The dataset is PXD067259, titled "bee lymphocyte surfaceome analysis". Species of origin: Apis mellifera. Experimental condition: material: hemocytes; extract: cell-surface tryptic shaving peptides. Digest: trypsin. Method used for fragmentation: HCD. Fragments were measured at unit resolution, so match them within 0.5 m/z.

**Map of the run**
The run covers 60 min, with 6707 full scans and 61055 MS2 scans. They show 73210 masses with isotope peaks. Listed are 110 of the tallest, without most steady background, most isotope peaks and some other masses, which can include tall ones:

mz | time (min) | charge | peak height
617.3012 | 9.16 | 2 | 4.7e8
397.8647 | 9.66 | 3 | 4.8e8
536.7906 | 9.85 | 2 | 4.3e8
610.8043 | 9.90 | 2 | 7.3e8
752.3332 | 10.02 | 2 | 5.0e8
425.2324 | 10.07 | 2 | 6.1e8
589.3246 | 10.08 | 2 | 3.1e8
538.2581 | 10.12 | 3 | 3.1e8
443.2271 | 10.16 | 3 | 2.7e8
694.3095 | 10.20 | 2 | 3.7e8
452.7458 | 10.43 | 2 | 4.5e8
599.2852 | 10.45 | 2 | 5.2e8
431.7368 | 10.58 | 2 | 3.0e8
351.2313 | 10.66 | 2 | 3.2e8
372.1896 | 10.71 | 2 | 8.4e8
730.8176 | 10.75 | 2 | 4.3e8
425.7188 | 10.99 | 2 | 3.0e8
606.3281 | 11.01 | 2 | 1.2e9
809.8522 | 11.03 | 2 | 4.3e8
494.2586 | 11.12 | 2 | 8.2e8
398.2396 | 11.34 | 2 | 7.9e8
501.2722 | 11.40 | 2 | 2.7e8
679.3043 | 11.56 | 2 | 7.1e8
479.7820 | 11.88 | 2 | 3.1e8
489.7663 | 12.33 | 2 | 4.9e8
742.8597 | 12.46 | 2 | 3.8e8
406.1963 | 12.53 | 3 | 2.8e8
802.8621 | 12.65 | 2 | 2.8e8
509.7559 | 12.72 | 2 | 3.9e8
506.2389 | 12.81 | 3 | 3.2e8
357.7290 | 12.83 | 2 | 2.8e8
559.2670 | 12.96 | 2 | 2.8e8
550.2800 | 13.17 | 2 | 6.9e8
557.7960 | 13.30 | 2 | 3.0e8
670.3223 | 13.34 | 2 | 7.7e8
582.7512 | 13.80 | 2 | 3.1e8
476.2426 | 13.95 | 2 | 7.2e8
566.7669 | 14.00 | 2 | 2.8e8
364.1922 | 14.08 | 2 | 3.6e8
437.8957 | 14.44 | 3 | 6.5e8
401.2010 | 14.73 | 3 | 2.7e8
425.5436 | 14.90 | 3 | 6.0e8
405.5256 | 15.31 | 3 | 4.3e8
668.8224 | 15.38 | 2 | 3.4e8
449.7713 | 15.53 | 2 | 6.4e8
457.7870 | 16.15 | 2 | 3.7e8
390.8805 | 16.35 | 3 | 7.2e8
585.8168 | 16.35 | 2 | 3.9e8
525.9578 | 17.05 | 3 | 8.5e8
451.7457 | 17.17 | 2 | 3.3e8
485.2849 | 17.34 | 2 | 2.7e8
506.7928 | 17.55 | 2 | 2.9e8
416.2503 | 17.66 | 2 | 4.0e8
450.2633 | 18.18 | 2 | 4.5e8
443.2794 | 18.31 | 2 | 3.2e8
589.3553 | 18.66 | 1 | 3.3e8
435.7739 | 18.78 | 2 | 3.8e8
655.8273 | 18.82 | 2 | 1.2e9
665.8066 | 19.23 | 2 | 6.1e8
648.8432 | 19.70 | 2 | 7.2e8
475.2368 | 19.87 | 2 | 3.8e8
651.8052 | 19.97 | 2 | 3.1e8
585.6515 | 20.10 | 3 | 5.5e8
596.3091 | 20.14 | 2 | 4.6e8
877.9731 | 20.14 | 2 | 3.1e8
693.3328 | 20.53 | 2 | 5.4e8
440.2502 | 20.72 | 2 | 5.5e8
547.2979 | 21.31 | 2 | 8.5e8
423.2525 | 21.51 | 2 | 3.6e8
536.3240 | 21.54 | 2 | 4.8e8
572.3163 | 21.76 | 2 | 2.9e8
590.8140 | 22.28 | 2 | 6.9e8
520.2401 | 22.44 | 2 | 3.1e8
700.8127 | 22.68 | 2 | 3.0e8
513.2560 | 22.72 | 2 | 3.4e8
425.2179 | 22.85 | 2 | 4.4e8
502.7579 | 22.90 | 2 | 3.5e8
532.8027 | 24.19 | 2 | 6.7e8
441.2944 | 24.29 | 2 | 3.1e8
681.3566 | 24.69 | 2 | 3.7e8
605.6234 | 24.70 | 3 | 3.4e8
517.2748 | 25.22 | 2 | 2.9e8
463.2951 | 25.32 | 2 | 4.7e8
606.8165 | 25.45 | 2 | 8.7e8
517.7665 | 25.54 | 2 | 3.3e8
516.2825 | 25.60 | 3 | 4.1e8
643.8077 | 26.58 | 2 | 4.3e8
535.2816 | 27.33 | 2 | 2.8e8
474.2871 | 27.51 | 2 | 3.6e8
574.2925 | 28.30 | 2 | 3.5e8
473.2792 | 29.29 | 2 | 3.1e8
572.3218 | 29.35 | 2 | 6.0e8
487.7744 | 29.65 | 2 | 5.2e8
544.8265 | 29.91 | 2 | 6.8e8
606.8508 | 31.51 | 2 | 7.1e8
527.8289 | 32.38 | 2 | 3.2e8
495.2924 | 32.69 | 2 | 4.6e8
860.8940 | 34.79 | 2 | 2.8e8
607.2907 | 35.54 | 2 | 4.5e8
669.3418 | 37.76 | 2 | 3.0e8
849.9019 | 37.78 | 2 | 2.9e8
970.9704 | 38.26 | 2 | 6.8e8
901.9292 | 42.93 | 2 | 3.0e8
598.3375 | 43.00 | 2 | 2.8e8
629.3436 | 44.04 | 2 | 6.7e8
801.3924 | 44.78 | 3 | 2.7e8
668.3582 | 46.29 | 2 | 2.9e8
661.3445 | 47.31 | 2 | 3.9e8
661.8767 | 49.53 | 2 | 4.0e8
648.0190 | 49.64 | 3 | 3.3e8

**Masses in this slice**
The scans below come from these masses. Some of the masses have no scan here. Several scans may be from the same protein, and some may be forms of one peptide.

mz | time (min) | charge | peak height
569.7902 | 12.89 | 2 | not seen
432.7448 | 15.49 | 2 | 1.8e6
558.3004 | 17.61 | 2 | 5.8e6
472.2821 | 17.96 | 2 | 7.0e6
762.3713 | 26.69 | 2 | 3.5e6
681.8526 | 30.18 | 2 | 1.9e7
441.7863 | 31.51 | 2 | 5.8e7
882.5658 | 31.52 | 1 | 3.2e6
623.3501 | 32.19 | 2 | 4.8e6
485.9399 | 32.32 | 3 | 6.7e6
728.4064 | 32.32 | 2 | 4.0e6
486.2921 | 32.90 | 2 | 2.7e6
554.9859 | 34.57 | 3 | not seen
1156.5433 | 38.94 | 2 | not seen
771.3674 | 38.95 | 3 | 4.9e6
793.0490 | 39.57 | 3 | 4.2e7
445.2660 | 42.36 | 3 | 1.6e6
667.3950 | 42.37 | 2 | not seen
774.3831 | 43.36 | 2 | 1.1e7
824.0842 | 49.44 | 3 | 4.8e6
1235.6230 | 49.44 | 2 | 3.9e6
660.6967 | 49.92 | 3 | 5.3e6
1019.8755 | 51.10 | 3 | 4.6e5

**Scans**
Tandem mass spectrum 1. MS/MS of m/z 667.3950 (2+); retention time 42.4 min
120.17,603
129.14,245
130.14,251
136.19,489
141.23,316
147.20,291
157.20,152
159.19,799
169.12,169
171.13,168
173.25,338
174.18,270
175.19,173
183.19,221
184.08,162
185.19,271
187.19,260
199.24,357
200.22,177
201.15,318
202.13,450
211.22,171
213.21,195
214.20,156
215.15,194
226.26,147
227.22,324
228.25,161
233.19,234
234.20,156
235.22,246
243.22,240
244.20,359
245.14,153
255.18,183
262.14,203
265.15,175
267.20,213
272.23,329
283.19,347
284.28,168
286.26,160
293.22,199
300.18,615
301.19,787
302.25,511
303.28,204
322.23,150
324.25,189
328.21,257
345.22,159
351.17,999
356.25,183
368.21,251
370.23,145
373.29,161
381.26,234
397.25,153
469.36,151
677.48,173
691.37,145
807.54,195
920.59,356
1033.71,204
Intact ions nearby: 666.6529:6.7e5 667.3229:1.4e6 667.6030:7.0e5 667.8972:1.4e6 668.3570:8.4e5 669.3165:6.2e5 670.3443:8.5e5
Labelled peaks: y1-18 (129.14), y1-17 (130.14), y1 (147.20), b2-17 (185.19), b2 (202.13), y2-18 (226.26), y2-17 (227.22), y2 (244.20), b3-18 (283.19), b3 (301.19), y3 (381.26), b4-17 (397.25), y7 (807.54), y8 (920.59), y9 (1033.71)
Shortlist:
1. NSVILELIAHPK 99%
Protein: D-3-phosphoglycerate dehydrogenase (725967, A0A7M7GMK2)

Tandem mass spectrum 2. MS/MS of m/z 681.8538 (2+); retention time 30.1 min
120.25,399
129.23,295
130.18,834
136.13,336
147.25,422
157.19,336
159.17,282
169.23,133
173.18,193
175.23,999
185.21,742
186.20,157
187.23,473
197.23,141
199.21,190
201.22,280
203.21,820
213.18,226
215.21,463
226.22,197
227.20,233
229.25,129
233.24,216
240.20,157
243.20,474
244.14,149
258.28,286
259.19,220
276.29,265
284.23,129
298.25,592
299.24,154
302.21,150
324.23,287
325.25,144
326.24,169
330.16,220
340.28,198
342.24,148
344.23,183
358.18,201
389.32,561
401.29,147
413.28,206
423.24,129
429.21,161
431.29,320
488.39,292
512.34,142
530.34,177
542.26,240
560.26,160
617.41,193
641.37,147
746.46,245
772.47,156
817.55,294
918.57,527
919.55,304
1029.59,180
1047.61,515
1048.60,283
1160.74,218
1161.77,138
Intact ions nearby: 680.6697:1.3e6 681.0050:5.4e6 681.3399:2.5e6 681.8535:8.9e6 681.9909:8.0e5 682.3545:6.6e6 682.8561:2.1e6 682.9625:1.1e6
Labelled peaks: y1-18 (129.23), y1-17 (130.18), y1 (147.25), a2 (175.23), b2-18 (185.21), b2 (203.21), y2-18 (258.28), y2 (276.29), b3-18 (298.25), y3 (389.32), y4 (488.39), y5 or b6 (617.41), y6 or b7 (746.46), y7 (817.55), y8 (918.57), y8 isotope (919.55), y9-18 (1029.59), y9 (1047.61), y9 isotope (1048.60), y10 (1160.74), y10 isotope (1161.77)
Shortlist:
1. TTIETAEEVLEK 99%
Protein: Inorganic pyrophosphatase (100578006, A0A7M7G919)

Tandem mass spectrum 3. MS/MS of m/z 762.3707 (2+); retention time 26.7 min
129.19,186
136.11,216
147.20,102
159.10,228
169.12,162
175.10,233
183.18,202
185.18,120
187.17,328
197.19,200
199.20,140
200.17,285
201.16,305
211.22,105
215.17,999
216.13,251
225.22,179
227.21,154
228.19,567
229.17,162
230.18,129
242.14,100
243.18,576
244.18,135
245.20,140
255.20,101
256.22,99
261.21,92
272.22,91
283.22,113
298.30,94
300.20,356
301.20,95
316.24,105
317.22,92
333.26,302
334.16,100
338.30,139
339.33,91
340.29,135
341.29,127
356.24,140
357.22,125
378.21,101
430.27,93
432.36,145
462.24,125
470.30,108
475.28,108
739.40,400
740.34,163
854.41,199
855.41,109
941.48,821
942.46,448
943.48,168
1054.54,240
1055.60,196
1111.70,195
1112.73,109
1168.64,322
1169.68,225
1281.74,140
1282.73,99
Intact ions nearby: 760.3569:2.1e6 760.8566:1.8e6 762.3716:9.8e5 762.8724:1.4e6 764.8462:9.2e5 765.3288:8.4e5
Labelled peaks: imm Y (136.11), y1 (175.10), a2 (215.17), b2-18 (225.22), b2 (243.18), y3-17 (316.24), y3 (333.26), b3-18 (338.30), b3 (356.24), y4 (462.24), b4 (470.30), y6 (739.40), y6 isotope (740.34), y7 (854.41), y7 isotope (855.41), y8 (941.48), y8 isotope (942.46), y9 (1054.54), y9 isotope (1055.60), y10 (1168.64), y10 isotope (1169.68), y11 (1281.74), y11 isotope (1282.73)
Shortlist:
1. EILNISDNYEGTR 99%
Protein: Probable Ufm1-specific protease 2 (413447, A0A7M7GNJ1)

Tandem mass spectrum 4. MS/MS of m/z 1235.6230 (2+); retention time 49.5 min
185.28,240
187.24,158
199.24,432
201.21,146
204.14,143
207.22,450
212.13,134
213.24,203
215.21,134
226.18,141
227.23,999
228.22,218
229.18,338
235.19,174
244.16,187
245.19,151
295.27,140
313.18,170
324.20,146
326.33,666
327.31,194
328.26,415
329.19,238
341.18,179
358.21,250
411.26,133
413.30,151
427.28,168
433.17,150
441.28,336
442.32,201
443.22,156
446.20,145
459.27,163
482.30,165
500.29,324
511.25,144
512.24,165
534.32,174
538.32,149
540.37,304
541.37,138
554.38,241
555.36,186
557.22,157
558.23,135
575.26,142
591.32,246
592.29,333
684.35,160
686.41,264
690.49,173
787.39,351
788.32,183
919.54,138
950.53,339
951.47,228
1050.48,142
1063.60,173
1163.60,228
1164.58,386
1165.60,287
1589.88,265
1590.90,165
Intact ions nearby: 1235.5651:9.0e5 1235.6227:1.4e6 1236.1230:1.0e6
Labelled peaks: a2 (199.24), b2 (227.23), b3 (326.33), a4 (411.26), b5 (554.38), y5 (591.32), y6 (690.49), y7-18 (787.39), y7-18 isotope (788.32), y8 (919.54), y9 (1050.48), b11 (1163.60)
Shortlist:
1. IIVIDVNDPLAEQMNDVSDIEK 90%
Protein: Inorganic pyrophosphatase (100578006, A0A7M7G919)

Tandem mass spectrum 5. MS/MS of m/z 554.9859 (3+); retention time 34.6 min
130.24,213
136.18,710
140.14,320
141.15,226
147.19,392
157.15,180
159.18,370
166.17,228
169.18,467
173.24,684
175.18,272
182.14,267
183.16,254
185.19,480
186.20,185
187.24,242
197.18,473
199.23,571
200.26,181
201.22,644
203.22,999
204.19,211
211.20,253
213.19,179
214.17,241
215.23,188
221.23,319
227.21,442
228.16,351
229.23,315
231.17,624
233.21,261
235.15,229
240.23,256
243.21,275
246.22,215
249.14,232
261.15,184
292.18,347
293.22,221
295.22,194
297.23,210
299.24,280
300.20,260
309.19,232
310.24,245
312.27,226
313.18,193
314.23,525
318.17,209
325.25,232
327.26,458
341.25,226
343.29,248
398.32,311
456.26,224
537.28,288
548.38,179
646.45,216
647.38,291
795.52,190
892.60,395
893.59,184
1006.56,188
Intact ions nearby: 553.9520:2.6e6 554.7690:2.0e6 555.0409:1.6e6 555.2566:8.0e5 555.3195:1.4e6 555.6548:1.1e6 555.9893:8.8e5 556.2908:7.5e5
Labelled peaks: y1 (147.19), y3^2+ (173.24), a2 (203.22), b2-18 (213.19), b2 (231.17), y2 (246.22), b3 (318.17), y3-18 (327.26), y7^2+ (398.32), y7 (795.52), y8 (892.60), y8 isotope (893.59), y9 (1006.56)
Shortlist:
1. TESILINPHEAIVVK 99%
Protein: Probable Ufm1-specific protease 2 (413447, A0A7M7GNJ1)

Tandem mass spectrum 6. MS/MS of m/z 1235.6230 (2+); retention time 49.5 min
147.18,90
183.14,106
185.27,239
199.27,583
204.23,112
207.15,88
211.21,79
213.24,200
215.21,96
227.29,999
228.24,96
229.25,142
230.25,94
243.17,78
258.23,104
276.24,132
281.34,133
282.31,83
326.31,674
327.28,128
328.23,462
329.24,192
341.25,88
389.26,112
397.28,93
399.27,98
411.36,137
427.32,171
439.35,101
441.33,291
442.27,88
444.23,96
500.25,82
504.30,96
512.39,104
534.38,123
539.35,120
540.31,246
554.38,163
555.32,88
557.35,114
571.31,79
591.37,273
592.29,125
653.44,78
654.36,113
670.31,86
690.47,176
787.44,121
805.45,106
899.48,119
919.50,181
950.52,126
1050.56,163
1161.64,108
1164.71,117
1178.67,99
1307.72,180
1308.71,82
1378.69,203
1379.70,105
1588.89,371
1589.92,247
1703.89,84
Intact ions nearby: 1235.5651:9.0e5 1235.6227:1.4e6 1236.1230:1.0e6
Same precursor as scan 4 and at about the same time. The peaks in common include scan 4's b2, b3, b5, y5, y6, y8 and y9.
Labelled peaks: y1 (147.18), a2 (199.27), b2 (227.29), y2-18 (258.23), y2 (276.24), b3 (326.31), y3 (389.26), a4 (411.36), b4 (439.35), y4 (504.30), b5 (554.38), y5 (591.37), y5 isotope (592.29), b6 (653.44), y11^2+ (654.36), y6 (690.47), y7-18 (787.44), y7 (805.45), y8 (919.50), y9 (1050.56), y10-17 (1161.64), y10 (1178.67), y11 (1307.72), y11 isotope (1308.71), y12 (1378.69), y12 isotope (1379.70), y14 (1588.89), y14 isotope (1589.92), y15 (1703.89)
Shortlist:
1. IIVIDVNDPLAEQMNDVSDIEK 99%
Protein: Inorganic pyrophosphatase (100578006, A0A7M7G919)

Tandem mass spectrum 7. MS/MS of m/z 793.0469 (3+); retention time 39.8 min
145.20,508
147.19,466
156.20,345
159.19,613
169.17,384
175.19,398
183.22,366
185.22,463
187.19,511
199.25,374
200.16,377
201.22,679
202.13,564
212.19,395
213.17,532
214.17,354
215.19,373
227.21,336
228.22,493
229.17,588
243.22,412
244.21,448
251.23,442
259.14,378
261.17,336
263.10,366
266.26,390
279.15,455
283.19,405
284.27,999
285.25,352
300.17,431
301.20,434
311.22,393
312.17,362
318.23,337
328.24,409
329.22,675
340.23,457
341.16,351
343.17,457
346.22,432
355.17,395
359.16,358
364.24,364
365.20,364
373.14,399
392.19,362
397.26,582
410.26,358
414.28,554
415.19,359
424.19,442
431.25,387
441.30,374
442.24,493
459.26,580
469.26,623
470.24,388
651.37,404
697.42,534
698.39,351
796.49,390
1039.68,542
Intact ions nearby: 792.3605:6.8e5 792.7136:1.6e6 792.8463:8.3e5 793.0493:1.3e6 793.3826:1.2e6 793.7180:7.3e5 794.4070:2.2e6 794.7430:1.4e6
Labelled peaks: none
Shortlist: unidentified

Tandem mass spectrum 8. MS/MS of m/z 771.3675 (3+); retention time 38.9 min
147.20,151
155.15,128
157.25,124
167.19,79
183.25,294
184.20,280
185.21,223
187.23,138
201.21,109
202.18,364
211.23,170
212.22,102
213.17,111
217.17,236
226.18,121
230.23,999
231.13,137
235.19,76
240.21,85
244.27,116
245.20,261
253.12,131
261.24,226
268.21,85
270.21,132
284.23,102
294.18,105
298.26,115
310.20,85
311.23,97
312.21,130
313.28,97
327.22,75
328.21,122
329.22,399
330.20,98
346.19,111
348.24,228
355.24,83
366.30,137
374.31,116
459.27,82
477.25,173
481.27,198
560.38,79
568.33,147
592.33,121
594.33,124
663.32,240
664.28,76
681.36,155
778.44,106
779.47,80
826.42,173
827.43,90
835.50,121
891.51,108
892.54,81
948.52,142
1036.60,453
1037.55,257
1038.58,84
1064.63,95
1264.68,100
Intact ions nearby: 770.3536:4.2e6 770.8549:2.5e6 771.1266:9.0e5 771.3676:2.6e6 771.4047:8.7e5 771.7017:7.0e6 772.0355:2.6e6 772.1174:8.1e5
Labelled peaks: y1 (147.20), a2 (202.18), b2 (230.23), y2 (261.24), b3-18 (311.23), b3-17 (312.21), b3 (329.22), y3 (348.24), y4-18 (459.27), y4 (477.25), a6 (568.33), y5 (592.33), y6 (663.32), y6 isotope (664.28), y7 (826.42), y7 isotope (827.43), y9 (1036.60), y9 isotope (1037.55), y11 (1264.68)
Shortlist:
1. NDVGPISPMHDIPLYADESNK 99%
Protein: Inorganic pyrophosphatase (100578006, A0A7M7G919)

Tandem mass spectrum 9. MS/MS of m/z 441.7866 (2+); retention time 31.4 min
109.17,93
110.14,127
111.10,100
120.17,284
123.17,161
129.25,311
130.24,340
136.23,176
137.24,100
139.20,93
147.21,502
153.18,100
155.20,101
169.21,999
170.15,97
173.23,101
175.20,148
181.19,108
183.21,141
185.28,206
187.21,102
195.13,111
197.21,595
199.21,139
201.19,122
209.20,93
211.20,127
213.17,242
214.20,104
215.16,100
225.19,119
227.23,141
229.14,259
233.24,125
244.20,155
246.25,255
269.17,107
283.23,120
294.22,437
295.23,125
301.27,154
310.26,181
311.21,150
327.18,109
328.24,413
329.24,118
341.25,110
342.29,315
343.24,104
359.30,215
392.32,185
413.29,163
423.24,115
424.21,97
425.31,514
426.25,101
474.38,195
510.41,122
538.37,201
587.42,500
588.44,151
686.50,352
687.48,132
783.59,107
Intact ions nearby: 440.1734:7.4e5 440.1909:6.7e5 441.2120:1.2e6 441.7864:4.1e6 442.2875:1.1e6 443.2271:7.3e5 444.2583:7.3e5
Labelled peaks: y1-18 (129.25), y1 (147.21), a2 (169.21), b2 (197.21), y2 (246.25), y5^2+ (294.22), y3-17 (342.29), y3 (359.30), y7^2+ or b4-17 (392.32), y4 (474.38), y5 (587.42), y5 isotope (588.44), y6 (686.50), y6 isotope (687.48), y7 (783.59)
Shortlist:
1. VPVIDLVK 99%
Protein: Large ribosomal subunit protein uL15 (552318, A0A7M7GLT3)

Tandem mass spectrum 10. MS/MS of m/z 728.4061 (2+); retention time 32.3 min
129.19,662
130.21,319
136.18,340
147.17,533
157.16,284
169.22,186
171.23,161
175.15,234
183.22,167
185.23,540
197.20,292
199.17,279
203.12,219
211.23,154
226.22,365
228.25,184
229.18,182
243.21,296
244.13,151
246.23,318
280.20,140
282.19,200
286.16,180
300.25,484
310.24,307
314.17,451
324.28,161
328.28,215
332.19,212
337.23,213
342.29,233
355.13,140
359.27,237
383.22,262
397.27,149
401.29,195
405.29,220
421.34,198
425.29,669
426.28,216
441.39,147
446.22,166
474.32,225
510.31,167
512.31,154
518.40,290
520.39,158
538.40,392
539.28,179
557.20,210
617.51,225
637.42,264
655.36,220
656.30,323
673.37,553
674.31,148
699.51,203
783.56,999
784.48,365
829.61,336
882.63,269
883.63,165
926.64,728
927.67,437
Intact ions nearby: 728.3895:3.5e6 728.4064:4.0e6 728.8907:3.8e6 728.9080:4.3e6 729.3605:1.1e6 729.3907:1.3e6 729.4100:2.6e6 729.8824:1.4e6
Relative to scan 9, the neutral mass is about 573.24 Da heavier. Recurring here: scan 9's y1, y2, y3, y4 and y7.
Labelled peaks: y1-18 (129.19), y1 (147.17), a2 (175.15), b2 (203.12), y2-18 (228.25), y2 (246.23), b3-18 (314.17), b3 (332.19), y3-17 (342.29), y3 (359.27), b4 (446.22), y4 (474.32), b5-17 (557.20), b6-18 (655.36), b6-17 (656.30), b6 (673.37), b6 isotope (674.31), y7 (783.56), y7 isotope (784.48), y8 (882.63), y8 isotope (883.63)
Shortlist:
1. DSENKVPVIDLVK 99%
Protein: Large ribosomal subunit protein uL15 (552318, A0A7M7GLT3)

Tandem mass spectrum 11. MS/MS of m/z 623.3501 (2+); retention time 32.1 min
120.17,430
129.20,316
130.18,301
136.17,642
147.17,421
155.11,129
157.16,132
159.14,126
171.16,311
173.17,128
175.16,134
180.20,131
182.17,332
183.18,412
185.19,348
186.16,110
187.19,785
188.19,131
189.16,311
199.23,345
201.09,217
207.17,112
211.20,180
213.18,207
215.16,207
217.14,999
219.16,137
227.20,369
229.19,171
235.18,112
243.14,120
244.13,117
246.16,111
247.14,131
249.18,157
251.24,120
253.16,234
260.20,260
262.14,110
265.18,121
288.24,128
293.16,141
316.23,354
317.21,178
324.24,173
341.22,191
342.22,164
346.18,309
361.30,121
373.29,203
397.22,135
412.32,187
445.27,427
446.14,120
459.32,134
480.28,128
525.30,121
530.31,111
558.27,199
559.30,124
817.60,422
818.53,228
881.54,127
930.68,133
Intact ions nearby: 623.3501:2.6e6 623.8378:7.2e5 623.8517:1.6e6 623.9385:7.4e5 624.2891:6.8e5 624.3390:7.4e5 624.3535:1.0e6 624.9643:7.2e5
Labelled peaks: y1-18 (129.20), y1 (147.17), a2 (189.16), b2 (217.14), y2 (260.20), a3 (288.24), b3 (316.23), y3 (373.29), y7 (817.60), y7 isotope (818.53), y8 (930.68)
Shortlist:
1. TDVISEEVILK 99%
Protein: Protein krasavietz (LOC411789, A0A7M7TF94)

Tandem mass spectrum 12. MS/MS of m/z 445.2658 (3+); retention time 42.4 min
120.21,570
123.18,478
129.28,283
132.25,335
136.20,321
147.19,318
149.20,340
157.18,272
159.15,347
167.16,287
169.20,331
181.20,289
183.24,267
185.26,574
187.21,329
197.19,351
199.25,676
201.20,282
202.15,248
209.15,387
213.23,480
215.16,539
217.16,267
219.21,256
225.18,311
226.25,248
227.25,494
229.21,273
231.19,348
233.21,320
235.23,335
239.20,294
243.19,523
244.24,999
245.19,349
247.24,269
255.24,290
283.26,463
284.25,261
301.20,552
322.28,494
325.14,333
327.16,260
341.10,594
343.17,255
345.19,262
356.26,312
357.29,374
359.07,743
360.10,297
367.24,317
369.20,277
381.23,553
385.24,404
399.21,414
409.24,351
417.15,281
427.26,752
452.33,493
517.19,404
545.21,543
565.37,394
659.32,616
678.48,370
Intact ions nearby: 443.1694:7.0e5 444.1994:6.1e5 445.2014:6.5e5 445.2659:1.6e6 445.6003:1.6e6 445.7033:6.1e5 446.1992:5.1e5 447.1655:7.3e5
Same neutral mass as scan 1, in a different charge state and at about the same time. Recurring here: that scan's b3, y1, y2 and y3.
Labelled peaks: y1 (147.19), y2 (244.24), b3 (301.20), y3 (381.23), b7^2+ (385.24), y4 (452.33), y5 (565.37), y6 (678.48)
Shortlist:
1. NSVILELIAHPK 99%
Protein: D-3-phosphoglycerate dehydrogenase (725967, A0A7M7GMK2)

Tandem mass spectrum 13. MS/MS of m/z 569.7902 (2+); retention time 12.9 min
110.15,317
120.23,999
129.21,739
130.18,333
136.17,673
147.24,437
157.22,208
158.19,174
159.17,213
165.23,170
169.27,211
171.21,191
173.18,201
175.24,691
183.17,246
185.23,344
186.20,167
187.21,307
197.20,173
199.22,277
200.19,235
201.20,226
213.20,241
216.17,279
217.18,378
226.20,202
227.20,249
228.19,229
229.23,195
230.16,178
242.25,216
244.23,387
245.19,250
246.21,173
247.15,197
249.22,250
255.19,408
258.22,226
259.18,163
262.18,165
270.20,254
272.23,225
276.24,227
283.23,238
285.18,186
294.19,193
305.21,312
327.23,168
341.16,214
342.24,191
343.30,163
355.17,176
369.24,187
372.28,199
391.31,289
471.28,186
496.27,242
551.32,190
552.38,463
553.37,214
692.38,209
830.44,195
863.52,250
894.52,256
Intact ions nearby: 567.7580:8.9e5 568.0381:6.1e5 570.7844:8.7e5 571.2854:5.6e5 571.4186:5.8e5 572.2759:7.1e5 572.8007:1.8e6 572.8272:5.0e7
Labelled peaks: imm F (120.23), y1-18 (129.21), y1 (147.24), b2-17 (199.22), b2 (216.17), y2-18 (276.24), y2 (294.19), y3 (391.31)
Shortlist:
1. TNTTVSGSPFK 30%
2. INGSQTYEVK 15%
Protein: Inorganic pyrophosphatase (100578006, A0A7M7G919), if the peptide is right

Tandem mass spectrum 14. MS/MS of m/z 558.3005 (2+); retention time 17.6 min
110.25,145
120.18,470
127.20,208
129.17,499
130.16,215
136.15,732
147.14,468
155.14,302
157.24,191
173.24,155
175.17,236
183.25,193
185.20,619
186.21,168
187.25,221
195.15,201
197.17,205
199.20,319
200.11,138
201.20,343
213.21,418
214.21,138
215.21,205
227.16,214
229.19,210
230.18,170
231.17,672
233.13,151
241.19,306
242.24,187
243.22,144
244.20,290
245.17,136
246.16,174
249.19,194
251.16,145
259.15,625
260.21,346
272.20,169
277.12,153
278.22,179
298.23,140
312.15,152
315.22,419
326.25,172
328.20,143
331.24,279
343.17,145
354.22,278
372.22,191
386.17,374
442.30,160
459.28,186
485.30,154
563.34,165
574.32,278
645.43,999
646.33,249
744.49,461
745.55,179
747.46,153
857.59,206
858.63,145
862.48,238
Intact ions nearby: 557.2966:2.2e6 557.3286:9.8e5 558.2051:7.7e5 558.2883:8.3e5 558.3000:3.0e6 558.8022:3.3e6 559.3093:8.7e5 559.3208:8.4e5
Labelled peaks: y1-18 (129.17), y1 (147.14), a2 (231.17), b2-18 (241.19), b2 (259.15), y3 (331.24), b3-18 (354.22), b3 (372.22), y4-17 (442.30), y4 (459.28), y5 (574.32), y6 (645.43), y6 isotope (646.33), y7 (744.49), y7 isotope (745.55), y8 (857.59), y8 isotope (858.63)
Shortlist:
1. EELVADQALK 99%
Protein: Protein krasavietz (LOC411789, A0A7M7TF94)

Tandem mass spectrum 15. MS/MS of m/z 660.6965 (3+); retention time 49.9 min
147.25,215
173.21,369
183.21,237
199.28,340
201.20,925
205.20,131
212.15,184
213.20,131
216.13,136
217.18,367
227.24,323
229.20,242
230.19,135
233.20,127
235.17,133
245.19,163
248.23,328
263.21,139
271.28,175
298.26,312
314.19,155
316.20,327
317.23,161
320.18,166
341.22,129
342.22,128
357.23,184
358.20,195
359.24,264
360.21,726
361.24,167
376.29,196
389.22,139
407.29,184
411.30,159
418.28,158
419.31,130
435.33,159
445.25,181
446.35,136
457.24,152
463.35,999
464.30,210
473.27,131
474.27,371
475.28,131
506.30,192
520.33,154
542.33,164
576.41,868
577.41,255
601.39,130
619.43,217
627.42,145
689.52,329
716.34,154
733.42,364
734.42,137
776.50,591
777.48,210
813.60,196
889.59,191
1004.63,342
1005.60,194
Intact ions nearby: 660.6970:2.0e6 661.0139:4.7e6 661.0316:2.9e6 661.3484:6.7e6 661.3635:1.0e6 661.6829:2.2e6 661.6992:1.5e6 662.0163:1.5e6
Labelled peaks: y1 (147.25), a2 (201.20), b2 (229.20), b3 or y3 (357.23), y5 (627.42), y7 (813.60)
Shortlist:
1. DLQQLLLDDLADNRPLK 90%
Protein: Protein krasavietz (LOC411789, A0A7M7TF94)

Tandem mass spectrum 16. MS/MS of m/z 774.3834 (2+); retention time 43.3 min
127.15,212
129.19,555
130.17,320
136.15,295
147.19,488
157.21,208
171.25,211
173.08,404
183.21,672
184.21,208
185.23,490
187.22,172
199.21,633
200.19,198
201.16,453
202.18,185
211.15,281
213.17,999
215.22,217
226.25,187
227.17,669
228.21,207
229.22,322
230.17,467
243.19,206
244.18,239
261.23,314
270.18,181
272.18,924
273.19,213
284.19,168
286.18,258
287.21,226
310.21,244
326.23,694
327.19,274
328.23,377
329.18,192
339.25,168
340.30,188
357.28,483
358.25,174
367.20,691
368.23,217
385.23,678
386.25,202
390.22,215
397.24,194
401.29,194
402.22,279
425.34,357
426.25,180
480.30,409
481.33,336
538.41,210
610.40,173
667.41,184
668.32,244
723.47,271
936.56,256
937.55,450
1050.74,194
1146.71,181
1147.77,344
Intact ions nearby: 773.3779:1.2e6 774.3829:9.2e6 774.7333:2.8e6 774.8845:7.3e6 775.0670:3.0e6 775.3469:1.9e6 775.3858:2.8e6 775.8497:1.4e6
Labelled peaks: y1-18 (129.19), imm Y (136.15), y1 (147.19), b2 (173.08), b3-17 (270.18), y2 (310.21), y3 (367.20), y3 isotope (368.23), b4 (402.22), y4 (480.30), y8 (936.56), y10 (1146.71)
Shortlist:
1. GDNDPIDVLEIGYK 99%
Protein: Inorganic pyrophosphatase (100578006, A0A7M7G919)

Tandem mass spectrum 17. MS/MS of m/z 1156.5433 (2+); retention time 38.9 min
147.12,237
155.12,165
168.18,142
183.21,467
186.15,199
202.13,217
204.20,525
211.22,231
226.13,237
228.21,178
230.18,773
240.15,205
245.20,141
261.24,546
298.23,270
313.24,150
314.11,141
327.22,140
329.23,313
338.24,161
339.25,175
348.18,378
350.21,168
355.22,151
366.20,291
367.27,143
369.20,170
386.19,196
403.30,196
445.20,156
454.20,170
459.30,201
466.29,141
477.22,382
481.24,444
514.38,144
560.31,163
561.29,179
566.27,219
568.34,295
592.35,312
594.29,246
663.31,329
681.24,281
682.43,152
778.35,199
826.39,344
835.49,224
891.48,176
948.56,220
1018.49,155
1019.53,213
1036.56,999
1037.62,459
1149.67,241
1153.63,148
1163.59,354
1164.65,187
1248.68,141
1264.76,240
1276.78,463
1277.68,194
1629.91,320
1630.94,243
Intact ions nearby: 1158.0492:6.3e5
Same neutral mass as scan 8, in a different charge state and at about the same time. Recurring here: that scan's y2, y3, y4, y5, y6, y7, y9 and y11.
Labelled peaks: y1 (147.12), a2 (202.13), b2 (230.18), y2 (261.24), b3 (329.23), y3 (348.18), b4-17 (369.20), b4 (386.19), y4-18 (459.30), b5-17 (466.29), y4 (477.22), a6 (568.34), y5 (592.35), y6 (663.31), y7 (826.39), y9-17 (1019.53), y9 (1036.56), y9 isotope (1037.62), y10 (1149.67), b11 (1163.59), b11 isotope (1164.65), a12 (1248.68), y11 (1264.76), b12 (1276.78), b12 isotope (1277.68), y14 (1629.91), y14 isotope (1630.94)
Shortlist:
1. NDVGPISPMHDIPLYADESNK 99%
Protein: Inorganic pyrophosphatase (100578006, A0A7M7G919)

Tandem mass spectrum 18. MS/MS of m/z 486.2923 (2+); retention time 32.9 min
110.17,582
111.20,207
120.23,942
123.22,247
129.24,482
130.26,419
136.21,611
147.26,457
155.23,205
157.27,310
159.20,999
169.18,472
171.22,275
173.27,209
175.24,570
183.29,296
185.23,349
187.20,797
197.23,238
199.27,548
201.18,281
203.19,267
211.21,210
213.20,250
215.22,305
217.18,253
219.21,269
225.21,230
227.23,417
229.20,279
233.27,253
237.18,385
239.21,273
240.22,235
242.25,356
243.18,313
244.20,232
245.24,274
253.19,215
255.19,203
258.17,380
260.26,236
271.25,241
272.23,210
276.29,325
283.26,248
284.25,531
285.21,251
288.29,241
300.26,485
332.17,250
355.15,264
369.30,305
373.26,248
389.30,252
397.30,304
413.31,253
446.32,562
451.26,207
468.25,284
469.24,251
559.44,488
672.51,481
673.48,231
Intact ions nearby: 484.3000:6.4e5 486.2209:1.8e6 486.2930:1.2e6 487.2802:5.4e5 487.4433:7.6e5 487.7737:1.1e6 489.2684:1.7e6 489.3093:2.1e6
Labelled peaks: y1-18 (129.24), y1 (147.26), a2 (159.20), b2-18 (169.18), b2 (187.20), y2 (276.29), b3 (300.26), y3 (389.30), b4 (413.31), y4 (446.32), y5 (559.44), y6 (672.51), y6 isotope (673.48)
Shortlist:
1. DAILLGLEK 99%
Protein: Protein krasavietz (LOC411789, A0A7M7TF94)

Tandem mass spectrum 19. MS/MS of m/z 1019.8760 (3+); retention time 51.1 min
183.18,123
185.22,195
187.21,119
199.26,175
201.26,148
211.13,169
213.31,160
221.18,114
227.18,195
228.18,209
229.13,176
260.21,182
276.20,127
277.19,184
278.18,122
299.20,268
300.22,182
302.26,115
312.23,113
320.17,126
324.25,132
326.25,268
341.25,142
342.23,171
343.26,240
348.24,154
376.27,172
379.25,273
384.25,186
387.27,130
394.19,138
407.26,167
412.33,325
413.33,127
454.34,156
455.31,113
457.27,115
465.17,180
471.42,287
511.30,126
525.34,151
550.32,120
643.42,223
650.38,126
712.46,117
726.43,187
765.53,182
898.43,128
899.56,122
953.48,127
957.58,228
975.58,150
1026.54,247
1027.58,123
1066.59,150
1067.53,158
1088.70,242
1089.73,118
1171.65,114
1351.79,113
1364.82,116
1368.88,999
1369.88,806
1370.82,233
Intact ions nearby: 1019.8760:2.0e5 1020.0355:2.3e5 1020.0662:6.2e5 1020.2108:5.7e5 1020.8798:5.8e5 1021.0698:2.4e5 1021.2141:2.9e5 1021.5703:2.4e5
Labelled peaks: b2 (221.18), y2-18 (228.18), y3-17 (326.25), y3 (343.26), y4-17 (454.34), b4 (465.17), y4 (471.42), a5 (550.32), y6 (643.42), b8 (953.48), y9 (957.58), b9 (1066.59), b13 (1364.82), y14 (1368.88), y14 isotope (1369.88)
Shortlist:
1. YGEDLFDILIAGGLLVPGGSIAQDGDKPVK 90%
Protein: Protein krasavietz (LOC411789, A0A7M7TF94)

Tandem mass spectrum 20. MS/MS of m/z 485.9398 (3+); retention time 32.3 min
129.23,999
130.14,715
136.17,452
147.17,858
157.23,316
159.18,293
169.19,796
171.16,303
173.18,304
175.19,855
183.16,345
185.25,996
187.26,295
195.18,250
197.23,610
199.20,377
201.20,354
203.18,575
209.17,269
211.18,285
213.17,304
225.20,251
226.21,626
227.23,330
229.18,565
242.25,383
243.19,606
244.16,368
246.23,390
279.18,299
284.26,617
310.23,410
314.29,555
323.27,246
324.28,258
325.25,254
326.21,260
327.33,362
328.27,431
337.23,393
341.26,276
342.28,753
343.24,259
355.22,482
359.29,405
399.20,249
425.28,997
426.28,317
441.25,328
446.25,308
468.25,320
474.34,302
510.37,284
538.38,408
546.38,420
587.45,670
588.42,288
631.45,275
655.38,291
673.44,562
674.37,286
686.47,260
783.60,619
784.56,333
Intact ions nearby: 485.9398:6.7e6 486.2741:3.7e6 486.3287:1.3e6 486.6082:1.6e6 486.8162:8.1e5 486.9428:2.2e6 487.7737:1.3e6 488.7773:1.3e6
Same neutral mass as scan 10, in a different charge state and at about the same time. Recurring here: that scan's b2, b4, b6, y1, y2, y3, y4 and y7.
Labelled peaks: y1 (147.17), a2 (175.19), b2 (203.18), y2 (246.23), b6^2+ (337.23), y3-18 (341.26), y3 (359.29), b4 (446.25), y4 (474.34), y5 (587.45), y5 isotope (588.42), b12^2+ or b6-18 (655.38), b6 (673.44), b6 isotope (674.37), y6 (686.47), y7 (783.60), y7 isotope (784.56)
Shortlist:
1. DSENKVPVIDLVK 99%
Protein: Large ribosomal subunit protein uL15 (552318, A0A7M7GLT3)

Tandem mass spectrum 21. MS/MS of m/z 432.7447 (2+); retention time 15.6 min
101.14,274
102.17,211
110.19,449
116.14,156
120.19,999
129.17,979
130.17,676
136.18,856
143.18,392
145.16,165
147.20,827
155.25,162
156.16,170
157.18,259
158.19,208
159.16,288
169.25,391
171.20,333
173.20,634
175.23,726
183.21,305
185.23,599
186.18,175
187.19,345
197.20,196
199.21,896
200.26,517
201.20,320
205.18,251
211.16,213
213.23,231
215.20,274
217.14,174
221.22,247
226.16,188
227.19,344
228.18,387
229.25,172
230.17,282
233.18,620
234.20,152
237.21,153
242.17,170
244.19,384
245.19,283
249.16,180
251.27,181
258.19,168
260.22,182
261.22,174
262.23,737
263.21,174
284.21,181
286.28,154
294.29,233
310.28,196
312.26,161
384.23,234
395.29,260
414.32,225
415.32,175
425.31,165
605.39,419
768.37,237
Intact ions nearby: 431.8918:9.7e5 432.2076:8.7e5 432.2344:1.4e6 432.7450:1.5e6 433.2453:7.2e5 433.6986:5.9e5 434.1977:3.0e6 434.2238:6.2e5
Labelled peaks: none
Shortlist: none found

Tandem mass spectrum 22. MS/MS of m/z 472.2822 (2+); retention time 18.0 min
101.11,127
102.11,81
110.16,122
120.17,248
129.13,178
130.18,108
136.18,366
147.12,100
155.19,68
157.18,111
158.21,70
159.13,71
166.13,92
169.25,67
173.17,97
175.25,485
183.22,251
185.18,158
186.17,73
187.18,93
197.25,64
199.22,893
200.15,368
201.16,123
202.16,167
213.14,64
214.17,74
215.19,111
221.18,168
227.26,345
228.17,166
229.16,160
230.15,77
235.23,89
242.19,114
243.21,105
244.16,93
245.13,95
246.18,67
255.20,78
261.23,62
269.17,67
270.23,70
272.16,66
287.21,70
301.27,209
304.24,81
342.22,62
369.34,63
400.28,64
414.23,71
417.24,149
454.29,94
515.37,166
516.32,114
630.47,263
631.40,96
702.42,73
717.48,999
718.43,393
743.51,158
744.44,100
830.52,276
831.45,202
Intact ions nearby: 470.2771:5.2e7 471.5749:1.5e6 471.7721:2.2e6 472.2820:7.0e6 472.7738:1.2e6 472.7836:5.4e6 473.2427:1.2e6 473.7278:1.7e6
Labelled peaks: y1-18 (157.18), y1 (175.25), a2 (199.22), b2 (227.26), y2-17 (287.21), y2 (304.24), y3 (417.24), y5 (630.47), y5 isotope (631.40), y6 (717.48), y6 isotope (718.43), y7 (830.52)
Shortlist:
1. ILSNVIER 99%
Protein: Probable Ufm1-specific protease 2 (413447, A0A7M7GNJ1)

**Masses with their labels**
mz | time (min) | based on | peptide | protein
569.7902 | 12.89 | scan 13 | TNTTVSGSPFK (only a guess) | Inorganic pyrophosphatase (A0A7M7G919), if the peptide is right
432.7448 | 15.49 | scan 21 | unassigned | -
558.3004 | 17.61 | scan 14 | EELVADQALK | Protein krasavietz (A0A7M7TF94)
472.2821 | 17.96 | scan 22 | ILSNVIER | Probable Ufm1-specific protease 2 (A0A7M7GNJ1)
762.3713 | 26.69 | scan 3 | EILNISDNYEGTR | Probable Ufm1-specific protease 2 (A0A7M7GNJ1)
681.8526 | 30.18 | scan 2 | TTIETAEEVLEK | Inorganic pyrophosphatase (A0A7M7G919)
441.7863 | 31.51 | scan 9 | VPVIDLVK | Large ribosomal subunit protein uL15 (A0A7M7GLT3)
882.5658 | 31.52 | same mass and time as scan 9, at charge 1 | VPVIDLVK | Large ribosomal subunit protein uL15 (A0A7M7GLT3)
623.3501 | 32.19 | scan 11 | TDVISEEVILK | Protein krasavietz (A0A7M7TF94)
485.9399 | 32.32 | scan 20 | DSENKVPVIDLVK | Large ribosomal subunit protein uL15 (A0A7M7GLT3)
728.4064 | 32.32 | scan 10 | DSENKVPVIDLVK | Large ribosomal subunit protein uL15 (A0A7M7GLT3)
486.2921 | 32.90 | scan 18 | DAILLGLEK | Protein krasavietz (A0A7M7TF94)
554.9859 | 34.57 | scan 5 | TESILINPHEAIVVK | Probable Ufm1-specific protease 2 (A0A7M7GNJ1)
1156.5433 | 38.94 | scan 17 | NDVGPISPMHDIPLYADESNK | Inorganic pyrophosphatase (A0A7M7G919)
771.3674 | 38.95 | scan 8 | NDVGPISPMHDIPLYADESNK | Inorganic pyrophosphatase (A0A7M7G919)
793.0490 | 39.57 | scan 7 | unassigned | -
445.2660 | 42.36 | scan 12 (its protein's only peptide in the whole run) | NSVILELIAHPK | D-3-phosphoglycerate dehydrogenase (A0A7M7GMK2) (rests on one peptide)
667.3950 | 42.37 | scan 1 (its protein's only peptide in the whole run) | NSVILELIAHPK | D-3-phosphoglycerate dehydrogenase (A0A7M7GMK2) (rests on one peptide)
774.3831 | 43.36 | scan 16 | GDNDPIDVLEIGYK | Inorganic pyrophosphatase (A0A7M7G919)
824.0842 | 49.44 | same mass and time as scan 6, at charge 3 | IIVIDVNDPLAEQMNDVSDIEK | Inorganic pyrophosphatase (A0A7M7G919)
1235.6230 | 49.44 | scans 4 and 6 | IIVIDVNDPLAEQMNDVSDIEK | Inorganic pyrophosphatase (A0A7M7G919)
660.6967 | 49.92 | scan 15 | DLQQLLLDDLADNRPLK | Protein krasavietz (A0A7M7TF94)
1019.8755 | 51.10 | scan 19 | YGEDLFDILIAGGLLVPGGSIAQDGDKPVK | Protein krasavietz (A0A7M7TF94)

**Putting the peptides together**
- Scans 2, 4, 6, 8, 16 and 17: 4 peptides of Inorganic pyrophosphatase (100578006, A0A7M7G919). These scans cover residues 66-86, 159-172, 200-221 and 298-309 of its 332 residues. Scan 13 may belong here too.
- Scans 3, 5 and 22: 3 peptides of Probable Ufm1-specific protease 2 (413447, A0A7M7GNJ1). These scans cover residues 7-14, 192-204 and 369-383 of its 584 residues.
- Scans 9, 10 and 20: 2 peptides of Large ribosomal subunit protein uL15 (552318, A0A7M7GLT3). These scans cover residues 92-104 of its 147 residues.
- Scans 11, 14, 15, 18 and 19: 5 peptides of Protein krasavietz (LOC411789, A0A7M7TF94). These scans cover residues 33-41, 65-94, 258-274, 312-321 and 371-381 of its 420 residues.